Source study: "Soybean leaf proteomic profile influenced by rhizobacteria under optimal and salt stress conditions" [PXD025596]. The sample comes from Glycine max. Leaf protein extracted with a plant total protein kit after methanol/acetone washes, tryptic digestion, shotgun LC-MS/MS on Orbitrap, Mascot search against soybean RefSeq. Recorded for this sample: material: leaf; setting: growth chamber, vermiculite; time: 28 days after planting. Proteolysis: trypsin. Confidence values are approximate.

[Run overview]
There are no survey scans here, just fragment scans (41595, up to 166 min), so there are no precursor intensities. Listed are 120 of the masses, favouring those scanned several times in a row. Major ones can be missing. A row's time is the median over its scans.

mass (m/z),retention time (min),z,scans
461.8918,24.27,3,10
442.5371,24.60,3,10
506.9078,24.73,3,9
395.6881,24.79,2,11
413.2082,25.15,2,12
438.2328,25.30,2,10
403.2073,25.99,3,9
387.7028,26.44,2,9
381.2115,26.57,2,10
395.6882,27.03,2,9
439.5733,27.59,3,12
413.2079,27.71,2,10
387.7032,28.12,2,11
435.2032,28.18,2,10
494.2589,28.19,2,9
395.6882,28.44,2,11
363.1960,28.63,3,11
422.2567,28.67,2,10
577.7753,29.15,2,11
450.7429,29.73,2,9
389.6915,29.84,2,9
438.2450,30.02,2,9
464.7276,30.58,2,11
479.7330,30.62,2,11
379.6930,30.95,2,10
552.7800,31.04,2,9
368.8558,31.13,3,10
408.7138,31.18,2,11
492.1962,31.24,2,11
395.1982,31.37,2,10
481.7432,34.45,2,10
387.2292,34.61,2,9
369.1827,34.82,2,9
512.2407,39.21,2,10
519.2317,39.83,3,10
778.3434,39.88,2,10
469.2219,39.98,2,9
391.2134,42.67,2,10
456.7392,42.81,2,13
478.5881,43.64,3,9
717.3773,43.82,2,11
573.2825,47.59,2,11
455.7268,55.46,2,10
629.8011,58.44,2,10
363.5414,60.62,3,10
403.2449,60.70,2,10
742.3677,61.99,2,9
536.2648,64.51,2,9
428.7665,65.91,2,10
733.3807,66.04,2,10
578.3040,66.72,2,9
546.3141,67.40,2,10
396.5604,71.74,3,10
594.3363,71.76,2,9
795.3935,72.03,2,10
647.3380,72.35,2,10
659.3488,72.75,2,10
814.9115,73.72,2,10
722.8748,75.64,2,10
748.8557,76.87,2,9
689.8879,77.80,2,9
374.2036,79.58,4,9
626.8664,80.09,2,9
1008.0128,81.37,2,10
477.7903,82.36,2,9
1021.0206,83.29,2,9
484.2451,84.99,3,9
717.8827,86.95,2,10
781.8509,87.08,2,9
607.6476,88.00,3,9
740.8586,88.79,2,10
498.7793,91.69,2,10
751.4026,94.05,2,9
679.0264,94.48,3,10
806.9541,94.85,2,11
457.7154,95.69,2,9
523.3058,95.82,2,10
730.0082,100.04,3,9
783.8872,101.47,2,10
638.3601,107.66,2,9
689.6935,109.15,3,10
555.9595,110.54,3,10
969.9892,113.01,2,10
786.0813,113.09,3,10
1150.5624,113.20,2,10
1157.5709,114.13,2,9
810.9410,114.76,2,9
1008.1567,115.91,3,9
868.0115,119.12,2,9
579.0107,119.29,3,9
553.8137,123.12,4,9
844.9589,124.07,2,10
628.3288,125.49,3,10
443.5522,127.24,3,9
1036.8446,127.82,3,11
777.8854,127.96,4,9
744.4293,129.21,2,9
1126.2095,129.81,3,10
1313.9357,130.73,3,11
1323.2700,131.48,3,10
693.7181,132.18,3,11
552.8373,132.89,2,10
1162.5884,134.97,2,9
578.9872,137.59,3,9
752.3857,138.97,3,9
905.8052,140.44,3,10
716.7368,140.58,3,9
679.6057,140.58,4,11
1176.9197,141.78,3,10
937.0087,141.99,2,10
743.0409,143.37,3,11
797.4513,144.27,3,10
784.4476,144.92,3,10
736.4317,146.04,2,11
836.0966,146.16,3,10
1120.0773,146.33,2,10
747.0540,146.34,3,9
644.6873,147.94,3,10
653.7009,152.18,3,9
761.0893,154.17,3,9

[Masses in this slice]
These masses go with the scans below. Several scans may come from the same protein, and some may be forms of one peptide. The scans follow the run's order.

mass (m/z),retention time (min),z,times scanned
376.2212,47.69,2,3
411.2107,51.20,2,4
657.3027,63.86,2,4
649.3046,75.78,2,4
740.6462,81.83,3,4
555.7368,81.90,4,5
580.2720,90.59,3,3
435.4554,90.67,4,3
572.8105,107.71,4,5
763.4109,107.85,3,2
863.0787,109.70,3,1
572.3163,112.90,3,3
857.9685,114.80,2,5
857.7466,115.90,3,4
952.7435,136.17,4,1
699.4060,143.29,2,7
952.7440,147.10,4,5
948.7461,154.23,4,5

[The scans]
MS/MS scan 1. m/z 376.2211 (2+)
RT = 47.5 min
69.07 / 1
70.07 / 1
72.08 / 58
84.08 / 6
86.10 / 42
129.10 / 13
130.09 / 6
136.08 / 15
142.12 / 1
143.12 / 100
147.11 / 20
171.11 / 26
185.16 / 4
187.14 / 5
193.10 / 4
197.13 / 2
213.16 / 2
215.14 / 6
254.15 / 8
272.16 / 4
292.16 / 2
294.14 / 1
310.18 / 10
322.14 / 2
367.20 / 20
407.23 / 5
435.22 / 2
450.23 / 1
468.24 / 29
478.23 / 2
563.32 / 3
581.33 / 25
Annotated peaks:
147.11 y1
310.18 y2
367.20 y3
468.24 y4
581.33 y5
171.11 b2
129.10 y1-18
130.09 y1-17
292.16 y2-18
450.23 y4-18
563.32 y5-18
143.12 a2
185.16 internal-VI-28
187.14 internal-IT-28
197.13 internal-IT-18
213.16 internal-VI
215.14 internal-IT
254.15 internal-ITG-18
272.16 internal-ITG
322.14 internal-TGY
435.22 internal-ITGY
72.08 imm V
84.08 imm K-17
86.10 imm L/I
136.08 imm Y
Match: AVITGYK
Assignment confidence: 99%
Source protein: Inositol methyltransferase (LOC100812768, G9I8U0)

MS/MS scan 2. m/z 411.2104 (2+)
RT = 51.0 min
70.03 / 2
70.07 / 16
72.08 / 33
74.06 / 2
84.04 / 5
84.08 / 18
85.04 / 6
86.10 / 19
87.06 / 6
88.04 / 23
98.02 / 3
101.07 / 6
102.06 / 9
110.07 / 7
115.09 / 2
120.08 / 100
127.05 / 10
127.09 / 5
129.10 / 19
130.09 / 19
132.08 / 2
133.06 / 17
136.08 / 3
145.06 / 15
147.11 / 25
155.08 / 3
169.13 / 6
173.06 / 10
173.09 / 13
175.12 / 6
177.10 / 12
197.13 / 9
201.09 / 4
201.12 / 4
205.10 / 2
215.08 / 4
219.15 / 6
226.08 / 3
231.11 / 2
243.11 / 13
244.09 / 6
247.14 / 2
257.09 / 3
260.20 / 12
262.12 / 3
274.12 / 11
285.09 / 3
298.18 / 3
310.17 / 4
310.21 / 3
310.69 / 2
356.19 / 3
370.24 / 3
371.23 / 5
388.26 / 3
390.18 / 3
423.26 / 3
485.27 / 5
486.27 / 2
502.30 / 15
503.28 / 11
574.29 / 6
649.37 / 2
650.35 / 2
Annotated peaks:
147.11 y1
260.20 y2
388.26 y3
502.30 y4
649.37 y5
173.06 b2
129.10 y1-18
130.09 y1-17
370.24 y3-18
371.23 y3-17
485.27 y4-17
88.04 a1
145.06 a2
177.10 internal-GF-28
205.10 internal-GF
243.11 internal-NQ
262.12 internal-FN
356.19 internal-NQI
390.18 internal-FNQ
84.04 imm Q-17
84.08 imm K-17
86.10 imm L/I
87.06 imm N
101.07 imm Q
120.08 imm F
Match: DGFNQIK
Assignment confidence: 99%
Source protein: Inositol methyltransferase (LOC100812768, G9I8U0)

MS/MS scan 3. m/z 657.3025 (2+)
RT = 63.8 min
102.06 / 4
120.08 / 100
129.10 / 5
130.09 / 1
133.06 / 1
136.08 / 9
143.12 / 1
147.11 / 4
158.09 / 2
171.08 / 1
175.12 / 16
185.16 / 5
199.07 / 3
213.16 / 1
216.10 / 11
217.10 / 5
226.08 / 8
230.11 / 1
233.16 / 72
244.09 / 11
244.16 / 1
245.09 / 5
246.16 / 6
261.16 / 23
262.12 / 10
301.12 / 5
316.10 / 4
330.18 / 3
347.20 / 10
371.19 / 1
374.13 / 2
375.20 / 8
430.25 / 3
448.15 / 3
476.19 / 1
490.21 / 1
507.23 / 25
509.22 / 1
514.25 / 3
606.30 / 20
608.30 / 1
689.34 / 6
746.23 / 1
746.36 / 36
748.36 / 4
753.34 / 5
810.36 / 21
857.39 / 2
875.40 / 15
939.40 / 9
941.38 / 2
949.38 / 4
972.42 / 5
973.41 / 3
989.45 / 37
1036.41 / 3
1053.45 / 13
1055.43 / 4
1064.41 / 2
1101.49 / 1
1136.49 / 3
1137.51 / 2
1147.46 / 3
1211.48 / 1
Annotated peaks:
175.12 y1
246.16 y2
347.20 y3
507.23 y4
606.30 y5
753.34 y6
810.36 y7
939.40 y8
1053.45 y9
261.16 b2
375.20 b3
158.09 y1-17
330.18 y3-17
490.21 y4-17
689.34 y6-64
746.36 y7-64
875.40 y8-64
989.45 y9-64
233.16 a2
216.10 internal-NE-28
226.08 internal-NE-18
244.09 internal-NE
262.12 internal-FN
301.12 internal-NEG
448.15 internal-NEGM[Oxidation]
102.06 imm E
120.08 imm F
Match: LFNEGM[Oxidation]VC[Carbamidomethyl]TAR
Assignment confidence: 99%
Source protein: Inositol methyltransferase (LOC100812768, G9I8U0)

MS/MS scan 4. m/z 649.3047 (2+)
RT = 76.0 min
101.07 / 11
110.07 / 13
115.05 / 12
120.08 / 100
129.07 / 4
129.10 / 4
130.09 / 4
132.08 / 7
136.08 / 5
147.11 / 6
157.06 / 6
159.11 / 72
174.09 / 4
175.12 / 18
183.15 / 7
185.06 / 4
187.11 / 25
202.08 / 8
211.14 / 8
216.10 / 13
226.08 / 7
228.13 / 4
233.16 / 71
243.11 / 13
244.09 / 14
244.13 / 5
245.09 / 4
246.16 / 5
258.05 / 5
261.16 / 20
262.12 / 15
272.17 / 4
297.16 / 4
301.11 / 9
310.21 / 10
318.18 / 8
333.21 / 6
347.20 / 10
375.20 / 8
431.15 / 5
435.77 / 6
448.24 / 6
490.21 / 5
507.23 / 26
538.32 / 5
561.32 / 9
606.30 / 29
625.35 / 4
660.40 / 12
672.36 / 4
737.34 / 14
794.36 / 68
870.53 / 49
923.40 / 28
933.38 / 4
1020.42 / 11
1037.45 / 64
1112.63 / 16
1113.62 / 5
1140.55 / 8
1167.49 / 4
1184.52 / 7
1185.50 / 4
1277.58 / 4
Relative to scan 3, the neutral mass is about 16.00 Da lighter. The peaks in common include scan 3's b2, b3, y1, y2, y3, y4 and y5. Shifted by that mass: that scan's y6 to 737.34, y7 to 794.36, y8 to 923.40, y9 to 1037.45.
Annotated peaks:
175.12 y1
246.16 y2
347.20 y3
507.23 y4
606.30 y5
737.34 y6
794.36 y7
923.40 y8
1037.45 y9
1184.52 y10
261.16 b2
375.20 b3
490.21 y4-17
1020.42 y9-17
1167.49 y10-17
233.16 a2
216.10 internal-NE-28
226.08 internal-NE-18
244.09 internal-NE
262.12 internal-FN
301.11 internal-NEG
120.08 imm F
Match: LFNEGMVC[Carbamidomethyl]TAR
Assignment confidence: 99%
Source protein: Inositol methyltransferase (LOC100812768, G9I8U0)
Likely also present: SVGGQPIVIDSVK, charge 2, m/z 649.87; its peaks: y1 147.11, b2 187.11, b3 244.13, y3 333.21, y4 448.24, y5 561.32, y6 660.40, y8 870.53, y11 1112.63

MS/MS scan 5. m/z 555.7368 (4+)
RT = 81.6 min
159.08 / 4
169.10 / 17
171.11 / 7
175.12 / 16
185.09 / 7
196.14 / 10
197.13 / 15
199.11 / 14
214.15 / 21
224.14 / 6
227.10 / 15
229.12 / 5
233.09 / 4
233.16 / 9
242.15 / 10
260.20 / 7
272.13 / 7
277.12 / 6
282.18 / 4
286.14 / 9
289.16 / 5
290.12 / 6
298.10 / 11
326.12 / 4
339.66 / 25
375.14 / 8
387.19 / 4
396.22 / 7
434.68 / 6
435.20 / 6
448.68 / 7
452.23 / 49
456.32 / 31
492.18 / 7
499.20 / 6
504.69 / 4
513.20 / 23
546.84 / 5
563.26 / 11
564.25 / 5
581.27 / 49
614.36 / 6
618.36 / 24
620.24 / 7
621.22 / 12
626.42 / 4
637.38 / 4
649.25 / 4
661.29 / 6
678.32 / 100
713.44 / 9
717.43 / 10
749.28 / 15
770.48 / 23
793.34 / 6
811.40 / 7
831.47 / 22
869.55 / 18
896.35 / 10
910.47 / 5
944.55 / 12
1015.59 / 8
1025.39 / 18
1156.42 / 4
Annotated peaks:
175.12 y1
289.16 y2
452.23 y3
581.27 y4
678.32 y5
339.66 y5^2
793.34 y6
298.10 b2
492.18 b4
621.22 b5
749.28 b6
375.14 b6^2
896.35 b7
448.68 b7^2
1025.39 b8
513.20 b8^2
1156.42 b9
272.13 y2-17
435.20 y3-17
563.26 y4-18
661.29 y5-17
504.69 b8-17^2
620.24 b10-18^2
159.08 internal-TG
171.11 internal-GL
199.11 internal-PE-28
227.10 internal-PE
229.12 internal-LD
233.09 internal-MT
277.12 internal-FE
286.14 internal-GLD
290.12 internal-MTG
387.19 internal-TGLD
Match: C[Carbamidomethyl]HGHEQFEMTGLDPEYNR
Assignment confidence: 99%
Source protein: Inositol methyltransferase (LOC100812768, G9I8U0)

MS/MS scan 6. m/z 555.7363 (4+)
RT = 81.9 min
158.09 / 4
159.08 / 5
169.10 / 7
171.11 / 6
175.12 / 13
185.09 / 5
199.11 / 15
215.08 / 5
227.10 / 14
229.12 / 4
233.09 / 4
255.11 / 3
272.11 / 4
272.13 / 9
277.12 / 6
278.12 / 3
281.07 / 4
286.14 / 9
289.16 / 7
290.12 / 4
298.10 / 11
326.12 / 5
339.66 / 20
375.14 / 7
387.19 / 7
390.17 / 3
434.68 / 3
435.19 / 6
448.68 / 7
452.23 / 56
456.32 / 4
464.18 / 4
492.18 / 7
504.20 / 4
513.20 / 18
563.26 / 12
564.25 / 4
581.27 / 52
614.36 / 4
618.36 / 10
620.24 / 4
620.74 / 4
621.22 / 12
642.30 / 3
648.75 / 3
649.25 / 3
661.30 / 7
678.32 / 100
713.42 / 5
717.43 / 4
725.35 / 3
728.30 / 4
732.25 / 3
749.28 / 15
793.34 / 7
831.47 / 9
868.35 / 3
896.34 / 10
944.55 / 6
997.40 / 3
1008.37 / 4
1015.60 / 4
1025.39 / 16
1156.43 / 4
The same precursor as scan 5 and at about the same time. The peaks in common include scan 5's b9, y1, y2, y3, y4, y5, y5^2 and y6.
Annotated peaks:
175.12 y1
289.16 y2
452.23 y3
581.27 y4
678.32 y5
339.66 y5^2
793.34 y6
298.10 b2
492.18 b4
621.22 b5
749.28 b6
375.14 b6^2
896.34 b7
448.68 b7^2
1025.39 b8
513.20 b8^2
1156.43 b9
158.09 y1-17
272.13 y2-17
435.19 y3-17
563.26 y4-18
661.30 y5-17
732.25 b6-17
1008.37 b8-17
620.24 b10-18^2
648.75 b11-18^2
464.18 a4
868.35 a7
159.08 internal-TG
171.11 internal-GL
199.11 internal-PE-28
215.08 internal-MT-18
227.10 internal-PE
229.12 internal-LD
233.09 internal-MT
272.11 internal-MTG-18
277.12 internal-FE
286.14 internal-GLD
290.12 internal-MTG
387.19 internal-TGLD
390.17 internal-PEY
620.74 b10-18^2 13C
649.25 b11-18^2 13C
Match: C[Carbamidomethyl]HGHEQFEMTGLDPEYNR
Assignment confidence: 99%
Source protein: Inositol methyltransferase (LOC100812768, G9I8U0)

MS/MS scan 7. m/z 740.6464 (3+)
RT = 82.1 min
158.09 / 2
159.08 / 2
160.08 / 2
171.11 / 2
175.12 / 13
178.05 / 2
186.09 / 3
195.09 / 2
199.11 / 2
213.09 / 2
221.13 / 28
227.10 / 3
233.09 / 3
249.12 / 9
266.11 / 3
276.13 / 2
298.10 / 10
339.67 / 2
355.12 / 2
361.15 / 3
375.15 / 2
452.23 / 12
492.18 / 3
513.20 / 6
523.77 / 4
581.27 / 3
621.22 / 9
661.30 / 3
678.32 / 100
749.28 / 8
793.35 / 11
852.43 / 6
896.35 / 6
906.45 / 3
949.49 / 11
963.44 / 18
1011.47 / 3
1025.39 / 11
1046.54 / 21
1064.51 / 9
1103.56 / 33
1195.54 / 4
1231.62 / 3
Same neutral mass as scan 5, at another charge. The peaks in common include scan 5's b8, b8^2, y1, y3, y4, y5, y5^2 and y6.
Annotated peaks:
175.12 y1
452.23 y3
581.27 y4
678.32 y5
339.67 y5^2
793.35 y6
906.45 y7
963.44 y8
1064.51 y9
1195.54 y10
298.10 b2
355.12 b3
492.18 b4
621.22 b5
749.28 b6
375.15 b6^2
896.35 b7
1025.39 b8
513.20 b8^2
158.09 y1-17
661.30 y5-17
159.08 internal-TG
171.11 internal-GL
195.09 internal-HG
199.11 internal-PE-28
213.09 internal-DP
227.10 internal-PE
233.09 internal-MT
Match: C[Carbamidomethyl]HGHEQFEMTGLDPEYNR
Assignment confidence: 99%
Source protein: Inositol methyltransferase (LOC100812768, G9I8U0)

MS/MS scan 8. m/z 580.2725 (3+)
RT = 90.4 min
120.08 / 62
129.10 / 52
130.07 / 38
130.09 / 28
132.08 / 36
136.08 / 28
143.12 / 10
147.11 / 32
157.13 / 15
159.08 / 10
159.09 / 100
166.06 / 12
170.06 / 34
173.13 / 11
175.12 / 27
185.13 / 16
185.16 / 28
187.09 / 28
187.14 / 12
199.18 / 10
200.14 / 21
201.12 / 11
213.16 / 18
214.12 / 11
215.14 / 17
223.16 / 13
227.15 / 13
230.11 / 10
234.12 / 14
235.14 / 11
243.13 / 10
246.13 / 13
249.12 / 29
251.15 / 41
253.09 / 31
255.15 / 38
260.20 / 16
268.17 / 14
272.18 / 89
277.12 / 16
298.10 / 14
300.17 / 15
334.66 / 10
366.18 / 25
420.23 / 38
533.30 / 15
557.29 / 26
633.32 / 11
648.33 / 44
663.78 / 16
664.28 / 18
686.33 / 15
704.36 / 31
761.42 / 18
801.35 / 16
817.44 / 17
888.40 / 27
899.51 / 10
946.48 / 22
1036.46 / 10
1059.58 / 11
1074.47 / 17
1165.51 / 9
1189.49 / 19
Annotated peaks:
147.11 y1
260.20 y2
420.23 y3
557.29 y4
686.33 y5
801.35 y6
888.40 y7
1074.47 y8
1189.49 y9
663.78 y10^2
300.17 b2
129.10 y1-18
130.09 y1-17
334.66 y5-18^2
272.18 a2
366.18 internal-LHD
159.09 imm W
664.28 y10^2 13C
Match: WILHDWSDEHC[Carbamidomethyl]IK
Assignment confidence: 99%
Source protein: Inositol methyltransferase (LOC100812768, G9I8U0)

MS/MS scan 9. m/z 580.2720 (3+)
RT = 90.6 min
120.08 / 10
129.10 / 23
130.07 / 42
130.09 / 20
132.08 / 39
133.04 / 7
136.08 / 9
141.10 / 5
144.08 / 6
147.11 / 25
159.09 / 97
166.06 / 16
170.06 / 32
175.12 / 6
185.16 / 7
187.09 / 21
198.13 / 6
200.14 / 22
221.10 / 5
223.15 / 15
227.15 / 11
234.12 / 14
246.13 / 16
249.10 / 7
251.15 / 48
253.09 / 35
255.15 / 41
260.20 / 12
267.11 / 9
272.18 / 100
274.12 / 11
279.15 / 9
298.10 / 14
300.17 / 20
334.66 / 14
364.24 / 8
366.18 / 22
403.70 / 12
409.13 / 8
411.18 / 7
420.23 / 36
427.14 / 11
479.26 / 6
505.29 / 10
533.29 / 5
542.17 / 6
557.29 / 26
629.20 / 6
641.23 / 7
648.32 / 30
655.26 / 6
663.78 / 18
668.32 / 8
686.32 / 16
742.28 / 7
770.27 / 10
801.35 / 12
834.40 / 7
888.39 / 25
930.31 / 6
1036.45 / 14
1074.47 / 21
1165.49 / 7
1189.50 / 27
The same precursor as scan 8 and at about the same time. Recurring here: scan 8's y3, y4, y5, y6, y7, y8, y9 and y10^2.
Annotated peaks:
147.11 y1
260.20 y2
420.23 y3
557.29 y4
279.15 y4^2
686.32 y5
801.35 y6
888.39 y7
1074.47 y8
1189.50 y9
663.78 y10^2
300.17 b2
129.10 y1-18
130.09 y1-17
668.32 y5-18
334.66 y5-18^2
655.26 y10-17^2
272.18 a2
223.15 internal-LH-28
249.10 internal-EH-18
251.15 internal-LH
253.09 internal-HD
267.11 internal-EH
274.12 internal-WS
298.10 internal-HC[Carbamidomethyl]
364.24 internal-ILH
366.18 internal-LHD
409.13 internal-EHC[Carbamidomethyl]-18
411.18 internal-HC[Carbamidomethyl]I
427.14 internal-EHC[Carbamidomethyl]
479.26 internal-ILHD
542.17 internal-DEHC[Carbamidomethyl]
133.04 imm C(cam)
159.09 imm W
Match: WILHDWSDEHC[Carbamidomethyl]IK
Assignment confidence: 99%
Source protein: Inositol methyltransferase (LOC100812768, G9I8U0)

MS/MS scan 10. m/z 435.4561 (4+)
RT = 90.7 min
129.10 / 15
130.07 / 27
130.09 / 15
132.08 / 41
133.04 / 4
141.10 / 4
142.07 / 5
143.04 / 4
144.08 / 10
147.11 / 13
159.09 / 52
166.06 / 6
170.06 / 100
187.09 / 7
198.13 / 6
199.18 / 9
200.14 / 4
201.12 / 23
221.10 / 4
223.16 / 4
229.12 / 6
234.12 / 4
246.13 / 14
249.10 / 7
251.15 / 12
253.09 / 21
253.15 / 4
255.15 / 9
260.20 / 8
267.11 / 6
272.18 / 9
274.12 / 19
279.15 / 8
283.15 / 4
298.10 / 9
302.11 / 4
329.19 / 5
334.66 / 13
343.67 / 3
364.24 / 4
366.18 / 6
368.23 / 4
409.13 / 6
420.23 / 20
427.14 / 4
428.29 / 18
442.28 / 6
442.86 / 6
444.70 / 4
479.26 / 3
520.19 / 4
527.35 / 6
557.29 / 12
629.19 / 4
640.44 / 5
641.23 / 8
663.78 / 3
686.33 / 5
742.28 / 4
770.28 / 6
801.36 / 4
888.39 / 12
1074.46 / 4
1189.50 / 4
The same neutral mass as scan 8, at another charge and at about the same time. Shared peaks include scan 8's y3, y4, y5, y6, y7, y8, y9 and y10^2.
Annotated peaks:
147.11 y1
260.20 y2
420.23 y3
557.29 y4
279.15 y4^2
686.33 y5
343.67 y5^2
801.36 y6
888.39 y7
444.70 y7^2
1074.46 y8
1189.50 y9
663.78 y10^2
442.86 y10^3
129.10 y1-18
130.09 y1-17
334.66 y5-18^2
272.18 a2
364.24 internal-ILH
366.18 internal-LHD
409.13 internal-EHC[Carbamidomethyl]-18
427.14 internal-EHC[Carbamidomethyl]
479.26 internal-ILHD
133.04 imm C(cam)
159.09 imm W
Match: WILHDWSDEHC[Carbamidomethyl]IK
Assignment confidence: 99%
Source protein: Inositol methyltransferase (LOC100812768, G9I8U0)

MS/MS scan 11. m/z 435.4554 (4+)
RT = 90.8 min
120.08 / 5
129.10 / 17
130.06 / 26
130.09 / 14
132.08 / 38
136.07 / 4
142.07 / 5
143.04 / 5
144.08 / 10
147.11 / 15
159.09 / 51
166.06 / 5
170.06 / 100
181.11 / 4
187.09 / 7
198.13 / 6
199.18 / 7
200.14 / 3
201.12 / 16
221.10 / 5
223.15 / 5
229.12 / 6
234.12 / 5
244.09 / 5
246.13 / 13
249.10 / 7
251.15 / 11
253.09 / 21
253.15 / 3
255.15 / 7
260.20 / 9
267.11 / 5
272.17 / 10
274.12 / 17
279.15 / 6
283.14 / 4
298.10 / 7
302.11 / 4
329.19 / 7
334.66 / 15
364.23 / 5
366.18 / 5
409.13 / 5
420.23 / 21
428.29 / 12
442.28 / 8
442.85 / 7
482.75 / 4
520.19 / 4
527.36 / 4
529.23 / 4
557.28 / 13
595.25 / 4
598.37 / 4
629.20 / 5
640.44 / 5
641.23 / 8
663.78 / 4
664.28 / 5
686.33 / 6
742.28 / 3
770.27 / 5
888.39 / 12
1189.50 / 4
The same neutral mass as scan 9, at another charge and at about the same time. The peaks in common include scan 9's y2, y3, y4, y4^2, y5, y7, y9 and y10^2.
Annotated peaks:
147.11 y1
260.20 y2
420.23 y3
557.28 y4
279.15 y4^2
686.33 y5
888.39 y7
1189.50 y9
595.25 y9^2
663.78 y10^2
442.85 y10^3
129.10 y1-18
130.09 y1-17
334.66 y5-18^2
529.23 y8-17^2
272.17 a2
364.23 internal-ILH
366.18 internal-LHD
159.09 imm W
664.28 y10^2 13C
Match: WILHDWSDEHC[Carbamidomethyl]IK
Assignment confidence: 99%
Source protein: Inositol methyltransferase (LOC100812768, G9I8U0)

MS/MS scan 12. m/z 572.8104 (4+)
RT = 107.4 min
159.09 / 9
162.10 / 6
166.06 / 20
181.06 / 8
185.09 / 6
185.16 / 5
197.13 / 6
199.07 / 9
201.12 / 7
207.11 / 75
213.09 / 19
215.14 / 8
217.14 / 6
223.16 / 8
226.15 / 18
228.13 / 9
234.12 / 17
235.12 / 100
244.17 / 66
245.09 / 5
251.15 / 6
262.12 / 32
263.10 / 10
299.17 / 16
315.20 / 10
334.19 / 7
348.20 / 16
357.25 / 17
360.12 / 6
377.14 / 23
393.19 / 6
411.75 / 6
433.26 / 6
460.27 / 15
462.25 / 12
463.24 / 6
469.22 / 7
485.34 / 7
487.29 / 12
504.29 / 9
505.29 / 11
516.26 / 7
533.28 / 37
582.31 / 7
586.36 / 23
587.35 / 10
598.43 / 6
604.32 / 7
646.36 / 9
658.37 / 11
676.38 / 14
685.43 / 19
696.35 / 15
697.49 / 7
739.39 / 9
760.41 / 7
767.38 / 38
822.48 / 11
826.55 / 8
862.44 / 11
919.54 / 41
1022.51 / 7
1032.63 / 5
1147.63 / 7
Annotated peaks:
244.17 y2
315.20 y3
487.29 y5
586.36 y6
685.43 y7
822.48 y8
411.75 y8^2
919.54 y9
460.27 y9^2
1032.63 y10
1147.63 y11
469.22 b4
582.31 b5
696.35 b6
767.38 b7
226.15 y2-18
862.44 b8-18
207.11 a2
739.39 a7
299.17 internal-INA
334.19 internal-PHV
348.20 internal-PHI
377.14 internal-NFD
433.26 internal-PHVV
462.25 internal-PHIN
504.29 internal-PHVVA
533.28 internal-PHINA
646.36 internal-PHINAI
Match: AYPHINAINFDLPHVVATAPK
Assignment confidence: 99%
Source protein: Inositol methyltransferase (LOC100812768, G9I8U0)
Likely also present: EDPDFTWEVIKPLK, charge 3, m/z 572.97; its peaks: y3 357.25, y4 485.34, y5 598.43, y6 697.49

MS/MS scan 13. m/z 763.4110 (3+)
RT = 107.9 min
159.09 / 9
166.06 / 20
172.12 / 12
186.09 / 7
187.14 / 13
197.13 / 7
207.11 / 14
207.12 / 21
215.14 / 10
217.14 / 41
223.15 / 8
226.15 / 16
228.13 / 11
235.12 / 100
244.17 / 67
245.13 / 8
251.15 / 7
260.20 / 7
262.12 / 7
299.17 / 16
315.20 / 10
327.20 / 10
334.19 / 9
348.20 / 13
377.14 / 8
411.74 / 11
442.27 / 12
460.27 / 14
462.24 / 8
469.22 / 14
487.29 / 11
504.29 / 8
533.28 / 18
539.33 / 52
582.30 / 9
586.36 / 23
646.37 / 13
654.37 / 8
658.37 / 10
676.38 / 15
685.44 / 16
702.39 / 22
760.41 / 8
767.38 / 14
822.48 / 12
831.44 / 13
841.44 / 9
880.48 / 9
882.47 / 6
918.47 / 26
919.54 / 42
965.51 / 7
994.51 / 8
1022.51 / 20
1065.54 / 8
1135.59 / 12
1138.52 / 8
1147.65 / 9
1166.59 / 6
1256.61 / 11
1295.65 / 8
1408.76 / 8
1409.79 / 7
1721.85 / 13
The same neutral mass as scan 12, in a different charge state. The peaks in common include scan 12's y3, y5, y6, y8, y8^2, y9, y9^2 and y11.
Annotated peaks:
244.17 y2
315.20 y3
487.29 y5
586.36 y6
822.48 y8
411.74 y8^2
919.54 y9
460.27 y9^2
1147.65 y11
1408.76 y13
469.22 b4
582.30 b5
767.38 b7
994.51 b9
1256.61 b11
226.15 y2-18
207.11 a2
299.17 internal-INA
334.19 internal-PHV
348.20 internal-PHI
377.14 internal-NFD
462.24 internal-PHIN
504.29 internal-PHVVA
533.28 internal-PHINA
646.37 internal-PHINAI
Match: AYPHINAINFDLPHVVATAPK
Assignment confidence: 99%
Source protein: Inositol methyltransferase (LOC100812768, G9I8U0)

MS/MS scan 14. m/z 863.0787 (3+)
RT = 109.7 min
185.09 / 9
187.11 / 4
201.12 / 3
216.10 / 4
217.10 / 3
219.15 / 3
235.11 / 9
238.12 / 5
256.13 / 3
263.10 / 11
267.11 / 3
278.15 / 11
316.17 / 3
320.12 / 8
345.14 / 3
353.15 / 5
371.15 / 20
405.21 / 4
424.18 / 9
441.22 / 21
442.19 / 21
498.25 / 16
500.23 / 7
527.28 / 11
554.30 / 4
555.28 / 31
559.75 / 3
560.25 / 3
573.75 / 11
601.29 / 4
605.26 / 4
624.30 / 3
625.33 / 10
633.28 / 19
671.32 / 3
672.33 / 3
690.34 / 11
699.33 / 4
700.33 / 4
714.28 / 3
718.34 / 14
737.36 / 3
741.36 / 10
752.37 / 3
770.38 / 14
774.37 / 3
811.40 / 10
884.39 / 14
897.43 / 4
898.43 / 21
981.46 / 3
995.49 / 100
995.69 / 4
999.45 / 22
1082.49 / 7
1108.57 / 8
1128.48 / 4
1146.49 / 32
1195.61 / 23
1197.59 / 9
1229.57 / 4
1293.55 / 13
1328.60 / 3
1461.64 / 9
Annotated peaks:
278.15 y2
441.22 y3
554.30 y4
625.33 y5
811.40 y7
898.43 y8
995.49 y9
498.25 y9^2
1108.57 y10
1195.61 y11
263.10 b2
320.12 b3
671.32 b6
770.38 b7
999.45 b10
500.23 b10^2
1146.49 b11
573.75 b11^2
1293.55 b12
752.37 b7-18
981.46 b10-18
1082.49 b11-64
1128.48 b11-18
1461.64 b14-18
235.11 a2
185.09 internal-PS
187.11 internal-VS
201.12 internal-SI
238.12 internal-PSA-18
256.13 internal-PSA
345.14 internal-SADA
371.15 internal-PSAD
555.28 internal-PSADAI
Match: FDGITHVGGDM[Oxidation]FVSIPSADAIYMK
Assignment confidence: 99%
Source protein: Inositol methyltransferase (LOC100812768, G9I8U0)

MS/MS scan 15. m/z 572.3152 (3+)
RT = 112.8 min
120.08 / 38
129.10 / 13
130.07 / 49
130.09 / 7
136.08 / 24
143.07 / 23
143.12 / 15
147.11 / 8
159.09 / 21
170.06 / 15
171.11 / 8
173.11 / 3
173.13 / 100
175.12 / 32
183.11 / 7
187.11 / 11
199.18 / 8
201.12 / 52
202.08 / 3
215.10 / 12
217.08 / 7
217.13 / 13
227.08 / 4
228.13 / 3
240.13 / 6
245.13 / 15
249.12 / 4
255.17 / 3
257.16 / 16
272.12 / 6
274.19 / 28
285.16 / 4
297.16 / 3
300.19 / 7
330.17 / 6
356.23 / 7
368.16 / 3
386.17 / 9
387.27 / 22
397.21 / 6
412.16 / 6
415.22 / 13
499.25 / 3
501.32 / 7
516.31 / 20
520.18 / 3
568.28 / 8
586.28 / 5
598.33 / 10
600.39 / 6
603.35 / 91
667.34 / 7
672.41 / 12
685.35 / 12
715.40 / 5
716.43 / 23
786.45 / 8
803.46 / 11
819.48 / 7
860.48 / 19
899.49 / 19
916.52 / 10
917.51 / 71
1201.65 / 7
Annotated peaks:
175.12 y1
274.19 y2
387.27 y3
516.31 y4
603.35 y5
716.43 y6
803.46 y7
860.48 y8
917.51 y9
1201.65 y13
201.12 b2
300.19 b3
415.22 b4
685.35 b8
257.16 y2-17
899.49 y9-18
183.11 b2-18
397.21 b4-18
667.34 b8-18
173.13 a2
143.12 internal-GI-28
171.11 internal-GI
187.11 internal-VD-28
202.08 internal-GGS
215.10 internal-VD
217.08 internal-SE
228.13 internal-GGI
272.12 internal-DVG
285.16 internal-GGGI
330.17 internal-LSE
Match: SLVDVGGGIGGSLSEIVR
Assignment confidence: 99%
Source protein: Inositol methyltransferase (LOC100812768, G9I8U0)

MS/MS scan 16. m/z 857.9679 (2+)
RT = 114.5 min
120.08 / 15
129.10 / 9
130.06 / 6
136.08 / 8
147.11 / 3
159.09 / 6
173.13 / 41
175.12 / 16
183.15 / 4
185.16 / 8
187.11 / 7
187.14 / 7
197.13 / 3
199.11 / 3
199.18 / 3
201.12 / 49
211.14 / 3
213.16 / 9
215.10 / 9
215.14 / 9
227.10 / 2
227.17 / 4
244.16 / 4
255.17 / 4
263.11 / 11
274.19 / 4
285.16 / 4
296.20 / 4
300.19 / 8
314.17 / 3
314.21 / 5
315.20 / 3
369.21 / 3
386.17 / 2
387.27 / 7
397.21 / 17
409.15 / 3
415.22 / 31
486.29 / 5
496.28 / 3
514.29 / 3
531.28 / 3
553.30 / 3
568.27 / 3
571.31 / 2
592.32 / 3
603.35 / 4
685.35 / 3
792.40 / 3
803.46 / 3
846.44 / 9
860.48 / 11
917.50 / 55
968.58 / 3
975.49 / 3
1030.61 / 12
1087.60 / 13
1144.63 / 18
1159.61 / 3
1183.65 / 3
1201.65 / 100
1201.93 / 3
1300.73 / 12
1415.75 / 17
The same neutral mass as scan 15, in a different charge state, but 2 min later. The peaks in common include that scan's y1, y2, y3, y5, y7, y8, y9 and y13.
Annotated peaks:
175.12 y1
274.19 y2
387.27 y3
603.35 y5
803.46 y7
860.48 y8
917.50 y9
1144.63 y12
1201.65 y13
1300.73 y14
1415.75 y15
201.12 b2
300.19 b3
415.22 b4
685.35 b8
592.32 y13-18^2
397.21 b4-18
496.28 b5-18
553.30 b6-18
173.13 a2
185.16 internal-LV-28
187.11 internal-VD-28
213.16 internal-LV
215.10 internal-VD
285.16 internal-GGGI
314.17 internal-VDV
Match: SLVDVGGGIGGSLSEIVR
Assignment confidence: 99%
Source protein: Inositol methyltransferase (LOC100812768, G9I8U0)

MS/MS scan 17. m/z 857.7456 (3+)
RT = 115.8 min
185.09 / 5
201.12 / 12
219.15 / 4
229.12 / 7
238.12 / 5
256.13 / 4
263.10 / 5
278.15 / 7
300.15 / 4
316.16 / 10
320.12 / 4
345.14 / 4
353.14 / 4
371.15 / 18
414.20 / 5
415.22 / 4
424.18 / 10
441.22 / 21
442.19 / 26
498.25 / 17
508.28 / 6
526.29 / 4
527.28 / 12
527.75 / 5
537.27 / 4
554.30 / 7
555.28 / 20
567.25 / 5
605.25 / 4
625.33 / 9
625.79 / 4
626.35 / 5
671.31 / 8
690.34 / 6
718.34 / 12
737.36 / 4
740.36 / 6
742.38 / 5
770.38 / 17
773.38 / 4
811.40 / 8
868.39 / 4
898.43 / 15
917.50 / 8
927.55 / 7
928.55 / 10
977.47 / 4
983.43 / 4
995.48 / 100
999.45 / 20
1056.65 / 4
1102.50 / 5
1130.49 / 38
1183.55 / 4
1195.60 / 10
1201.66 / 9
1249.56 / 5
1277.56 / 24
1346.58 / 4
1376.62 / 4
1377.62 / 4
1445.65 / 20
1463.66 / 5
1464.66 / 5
Relative to scan 14, the neutral mass is about 16.00 Da lighter. Shared peaks include that scan's y3, y4, y5, y7, y8, y9, y9^2 and y11. Shifted by that mass: scan 14's b11 to 1130.49, b12 to 1277.56.
Annotated peaks:
278.15 y2
441.22 y3
554.30 y4
625.33 y5
740.36 y6
811.40 y7
898.43 y8
995.48 y9
498.25 y9^2
1195.60 y11
263.10 b2
320.12 b3
671.31 b6
770.38 b7
999.45 b10
1130.49 b11
1277.56 b12
1376.62 b13
1463.66 b14
977.47 y9-18
1445.65 b14-18
742.38 a7
1102.50 a11
1249.56 a12
185.09 internal-PS
201.12 internal-SI
238.12 internal-PSA-18
256.13 internal-PSA
300.15 internal-DAI
345.14 internal-SADA
371.15 internal-PSAD
442.19 internal-PSADA
555.28 internal-PSADAI
1377.62 b13 13C
1464.66 b14 13C
Match: FDGITHVGGDMFVSIPSADAIYMK
Assignment confidence: 99%
Source protein: Inositol methyltransferase (LOC100812768, G9I8U0)

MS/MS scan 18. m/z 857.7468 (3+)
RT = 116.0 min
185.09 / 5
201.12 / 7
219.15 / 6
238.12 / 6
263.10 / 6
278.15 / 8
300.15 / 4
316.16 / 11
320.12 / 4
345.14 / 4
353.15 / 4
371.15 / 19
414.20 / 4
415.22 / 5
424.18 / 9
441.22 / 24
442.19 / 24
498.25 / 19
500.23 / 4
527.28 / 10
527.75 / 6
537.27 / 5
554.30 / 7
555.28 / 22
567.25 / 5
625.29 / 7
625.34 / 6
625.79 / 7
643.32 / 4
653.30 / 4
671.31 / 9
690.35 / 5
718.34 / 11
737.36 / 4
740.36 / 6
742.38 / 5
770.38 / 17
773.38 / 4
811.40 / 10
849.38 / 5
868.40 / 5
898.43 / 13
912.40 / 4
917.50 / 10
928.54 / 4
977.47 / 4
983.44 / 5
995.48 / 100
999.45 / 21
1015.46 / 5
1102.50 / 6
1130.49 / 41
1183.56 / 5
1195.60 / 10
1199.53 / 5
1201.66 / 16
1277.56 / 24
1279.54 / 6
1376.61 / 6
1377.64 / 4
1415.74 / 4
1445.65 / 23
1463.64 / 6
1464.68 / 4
The same precursor as scan 17 and at about the same time. Recurring here: that scan's y4, y5, y6, y7, y8, y9, y9^2 and y11.
Annotated peaks:
278.15 y2
441.22 y3
554.30 y4
625.34 y5
740.36 y6
811.40 y7
898.43 y8
995.48 y9
498.25 y9^2
1195.60 y11
263.10 b2
320.12 b3
671.31 b6
770.38 b7
999.45 b10
1130.49 b11
1277.56 b12
1463.64 b14
537.27 y4-17
977.47 y9-18
653.30 b6-18
1445.65 b14-18
643.32 a6
742.38 a7
1102.50 a11
185.09 internal-PS
201.12 internal-SI
300.15 internal-DAI
345.14 internal-SADA
371.15 internal-PSAD
442.19 internal-PSADA
555.28 internal-PSADAI
Match: FDGITHVGGDMFVSIPSADAIYMK
Assignment confidence: 99%
Source protein: Inositol methyltransferase (LOC100812768, G9I8U0)

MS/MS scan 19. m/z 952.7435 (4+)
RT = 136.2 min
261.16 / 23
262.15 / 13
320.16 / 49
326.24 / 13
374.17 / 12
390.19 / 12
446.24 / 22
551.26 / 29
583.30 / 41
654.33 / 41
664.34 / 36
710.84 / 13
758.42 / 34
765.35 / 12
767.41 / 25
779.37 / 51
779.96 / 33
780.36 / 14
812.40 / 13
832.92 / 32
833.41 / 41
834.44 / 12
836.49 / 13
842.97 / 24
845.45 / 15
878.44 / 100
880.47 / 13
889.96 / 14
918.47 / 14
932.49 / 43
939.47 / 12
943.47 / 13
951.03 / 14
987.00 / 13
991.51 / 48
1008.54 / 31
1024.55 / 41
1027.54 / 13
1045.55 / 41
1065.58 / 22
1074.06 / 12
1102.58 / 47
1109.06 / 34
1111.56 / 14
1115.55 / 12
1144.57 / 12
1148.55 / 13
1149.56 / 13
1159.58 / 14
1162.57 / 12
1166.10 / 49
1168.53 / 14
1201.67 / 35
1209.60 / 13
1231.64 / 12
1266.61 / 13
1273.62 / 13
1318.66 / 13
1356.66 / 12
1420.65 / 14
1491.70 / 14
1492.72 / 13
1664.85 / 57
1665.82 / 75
Annotated peaks:
261.16 y3
446.24 y5
583.30 y6
654.33 y7
767.41 y8
1027.54 y10
1273.62 y12
1420.65 y13
710.84 y13^2
1491.70 y14
326.24 b3
842.97 b15^2
1024.55 b18^2
1074.06 b19^2
1102.58 b20^2
1159.58 b31^3
1065.58 b19-17^2
Match: VIIVDHVLRPEGNELFTDVGIAFDMM[Oxidation]LLAHNAGGK
Assignment confidence: 75%
Alternative assignments: VIIVDHVLRPEGNELFTDVGIAFDM[Oxidation]MLLAHNAGGK - 10%
The peaks do not settle the modification site.
Source protein: Inositol methyltransferase (LOC100812768, G9I8U0)

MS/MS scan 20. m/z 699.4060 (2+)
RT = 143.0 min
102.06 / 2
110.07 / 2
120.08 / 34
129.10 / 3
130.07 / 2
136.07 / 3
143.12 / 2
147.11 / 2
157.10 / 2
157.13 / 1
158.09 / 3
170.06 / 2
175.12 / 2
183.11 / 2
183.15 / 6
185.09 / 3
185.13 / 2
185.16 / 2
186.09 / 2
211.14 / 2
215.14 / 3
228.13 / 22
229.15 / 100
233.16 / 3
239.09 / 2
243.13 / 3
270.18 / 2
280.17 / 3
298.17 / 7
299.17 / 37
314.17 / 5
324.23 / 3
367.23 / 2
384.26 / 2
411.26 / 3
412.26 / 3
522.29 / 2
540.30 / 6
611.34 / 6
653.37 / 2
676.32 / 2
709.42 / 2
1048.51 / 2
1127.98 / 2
Annotated peaks:
229.15 y2
228.13 b2
299.17 b3
412.26 b4
709.42 b7
211.14 y2-18
384.26 a4
157.10 internal-PS-28
157.13 internal-AL-28
158.09 internal-NA-28
185.09 internal-PS
185.13 internal-AL
186.09 internal-NA
215.14 internal-IE-28
243.13 internal-IE
280.17 internal-LPS-18
298.17 internal-LPS
314.17 internal-IEA
411.26 internal-LPSI
540.30 internal-PSIIE
611.34 internal-PSIIEA
102.06 imm E
120.08 imm F
Match: INALPSIIEAFPI
Assignment confidence: 90%
Source protein: Inositol methyltransferase (LOC100812768, G9I8U0)

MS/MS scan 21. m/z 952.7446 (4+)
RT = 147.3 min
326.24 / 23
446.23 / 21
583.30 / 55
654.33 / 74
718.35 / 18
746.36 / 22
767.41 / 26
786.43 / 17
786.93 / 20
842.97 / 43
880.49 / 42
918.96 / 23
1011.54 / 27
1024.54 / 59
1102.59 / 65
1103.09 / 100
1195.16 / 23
Annotated peaks:
446.23 y5
583.30 y6
654.33 y7
767.41 y8
880.49 y9
1011.54 y10
746.36 y14^2
326.24 b3
786.43 b14^2
842.97 b15^2
1024.54 b18^2
1102.59 b20^2
786.93 b14^2 13C
1103.09 b20^2 13C
Match: VIIVDHVLRPEGNELFTDVGIAFDM[Oxidation]MLLAHNAGGK
Assignment confidence: 80%
Alternative assignments: VIIVDHVLRPEGNELFTDVGIAFDMM[Oxidation]LLAHNAGGK - 10%
The peaks do not settle the modification site.
Source protein: Inositol methyltransferase (LOC100812768, G9I8U0)

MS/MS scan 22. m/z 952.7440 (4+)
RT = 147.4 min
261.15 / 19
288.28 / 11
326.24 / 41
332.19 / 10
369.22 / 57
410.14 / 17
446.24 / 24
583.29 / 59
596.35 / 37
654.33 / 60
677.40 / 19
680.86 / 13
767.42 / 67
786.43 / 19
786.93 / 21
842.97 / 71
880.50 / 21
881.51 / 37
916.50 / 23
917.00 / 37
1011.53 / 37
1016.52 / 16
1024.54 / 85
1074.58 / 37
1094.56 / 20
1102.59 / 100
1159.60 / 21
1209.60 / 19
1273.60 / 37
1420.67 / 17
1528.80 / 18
Annotated peaks:
261.15 y3
332.19 y4
446.24 y5
583.29 y6
654.33 y7
767.42 y8
880.50 y9
1011.53 y10
1273.60 y12
1420.67 y13
326.24 b3
677.40 b6
786.43 b14^2
842.97 b15^2
916.50 b16^2
1024.54 b18^2
1102.59 b20^2
1159.60 b31^3
1209.60 y12-64
410.14 internal-FDM[Oxidation]
786.93 b14^2 13C
917.00 b16^2 13C
Match: VIIVDHVLRPEGNELFTDVGIAFDM[Oxidation]MLLAHNAGGK
Assignment confidence: 65%
Alternative assignments: VIIVDHVLRPEGNELFTDVGIAFDMM[Oxidation]LLAHNAGGK - 30%
The peaks do not settle the modification site.
Source protein: Inositol methyltransferase (LOC100812768, G9I8U0)

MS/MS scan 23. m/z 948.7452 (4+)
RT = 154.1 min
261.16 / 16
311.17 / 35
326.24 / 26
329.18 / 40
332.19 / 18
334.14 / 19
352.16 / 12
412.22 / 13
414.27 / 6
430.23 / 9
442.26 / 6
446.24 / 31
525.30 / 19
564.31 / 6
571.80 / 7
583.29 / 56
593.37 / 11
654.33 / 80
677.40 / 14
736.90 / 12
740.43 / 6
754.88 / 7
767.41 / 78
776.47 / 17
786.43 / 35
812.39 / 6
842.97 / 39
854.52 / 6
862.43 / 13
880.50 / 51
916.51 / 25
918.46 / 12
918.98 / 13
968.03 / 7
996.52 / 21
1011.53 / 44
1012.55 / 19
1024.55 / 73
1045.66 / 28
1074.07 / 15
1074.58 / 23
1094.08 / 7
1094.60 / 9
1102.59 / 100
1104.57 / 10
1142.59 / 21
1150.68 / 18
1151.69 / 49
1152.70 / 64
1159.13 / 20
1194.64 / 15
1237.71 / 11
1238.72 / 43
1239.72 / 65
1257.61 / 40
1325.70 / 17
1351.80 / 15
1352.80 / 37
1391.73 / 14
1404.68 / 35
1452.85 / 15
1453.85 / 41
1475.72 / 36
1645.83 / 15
Annotated peaks:
261.16 y3
332.19 y4
446.24 y5
583.29 y6
654.33 y7
767.41 y8
880.50 y9
1011.53 y10
1142.59 y11
571.80 y11^2
1257.61 y12
1404.68 y13
1475.72 y14
326.24 b3
677.40 b6
776.47 b7
786.43 b14^2
842.97 b15^2
916.51 b16^2
1024.55 b18^2
1074.07 b19^2
1102.59 b20^2
1159.13 b21^2
1194.64 b22^2
1325.70 b24^2
1094.08 b20-17^2
334.14 internal-AFD
352.16 internal-VDH
1074.58 b19^2 13C
Match: VIIVDHVLRPEGNELFTDVGIAFDMMLLAHNAGGK
Assignment confidence: 99%
Source protein: Inositol methyltransferase (LOC100812768, G9I8U0)

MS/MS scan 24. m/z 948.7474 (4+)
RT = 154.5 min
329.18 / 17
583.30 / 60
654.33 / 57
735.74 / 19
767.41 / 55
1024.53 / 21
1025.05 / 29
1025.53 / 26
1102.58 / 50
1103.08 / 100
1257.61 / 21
Same precursor as scan 23 and at about the same time. Shared peaks include scan 23's b18^2, b20^2, y6, y7, y8 and y12.
Annotated peaks:
583.30 y6
654.33 y7
767.41 y8
1257.61 y12
1024.53 b18^2
1102.58 b20^2
1103.08 b20^2 13C
Match: VIIVDHVLRPEGNELFTDVGIAFDMMLLAHNAGGK
Assignment confidence: 60%
Source protein: Inositol methyltransferase (LOC100812768, G9I8U0), if the peptide is right

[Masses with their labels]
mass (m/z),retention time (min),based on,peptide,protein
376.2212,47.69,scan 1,AVITGYK,Inositol methyltransferase (G9I8U0)
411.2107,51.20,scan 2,DGFNQIK,Inositol methyltransferase (G9I8U0)
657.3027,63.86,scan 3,LFNEGM[Oxidation]VC[Carbamidomethyl]TAR,Inositol methyltransferase (G9I8U0)
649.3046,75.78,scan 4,LFNEGMVC[Carbamidomethyl]TAR,Inositol methyltransferase (G9I8U0)
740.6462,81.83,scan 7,C[Carbamidomethyl]HGHEQFEMTGLDPEYNR,Inositol methyltransferase (G9I8U0)
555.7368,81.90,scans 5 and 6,C[Carbamidomethyl]HGHEQFEMTGLDPEYNR,Inositol methyltransferase (G9I8U0)
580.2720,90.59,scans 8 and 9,WILHDWSDEHC[Carbamidomethyl]IK,Inositol methyltransferase (G9I8U0)
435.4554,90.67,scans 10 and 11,WILHDWSDEHC[Carbamidomethyl]IK,Inositol methyltransferase (G9I8U0)
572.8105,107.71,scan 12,AYPHINAINFDLPHVVATAPK,Inositol methyltransferase (G9I8U0)
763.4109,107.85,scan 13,AYPHINAINFDLPHVVATAPK,Inositol methyltransferase (G9I8U0)
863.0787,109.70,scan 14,FDGITHVGGDM[Oxidation]FVSIPSADAIYMK,Inositol methyltransferase (G9I8U0)
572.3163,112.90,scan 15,SLVDVGGGIGGSLSEIVR,Inositol methyltransferase (G9I8U0)
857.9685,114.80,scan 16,SLVDVGGGIGGSLSEIVR,Inositol methyltransferase (G9I8U0)
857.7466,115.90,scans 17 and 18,FDGITHVGGDMFVSIPSADAIYMK,Inositol methyltransferase (G9I8U0)
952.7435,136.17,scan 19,VIIVDHVLRPEGNELFTDVGIAFDMM[Oxidation]LLAHNAGGK (site uncertain),Inositol methyltransferase (G9I8U0)
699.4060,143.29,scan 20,INALPSIIEAFPI,Inositol methyltransferase (G9I8U0)
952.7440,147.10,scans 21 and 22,VIIVDHVLRPEGNELFTDVGIAFDM[Oxidation]MLLAHNAGGK (site uncertain),Inositol methyltransferase (G9I8U0)
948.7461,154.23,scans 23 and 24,VIIVDHVLRPEGNELFTDVGIAFDMMLLAHNAGGK,Inositol methyltransferase (G9I8U0)

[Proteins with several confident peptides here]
- Scans 1, 2, 3, 4, 5, 6, 7, 8, 9, 10, 11, 12, 13, 14, 15, 16, 17, 18, 19, 20, 21, 22 and 23: 10 peptides of Inositol methyltransferase (LOC100812768, G9I8U0). These scans cover residues 161-189, 194-283, 299-333 and 357-369 of its 369 residues. Scan 24 may belong here too.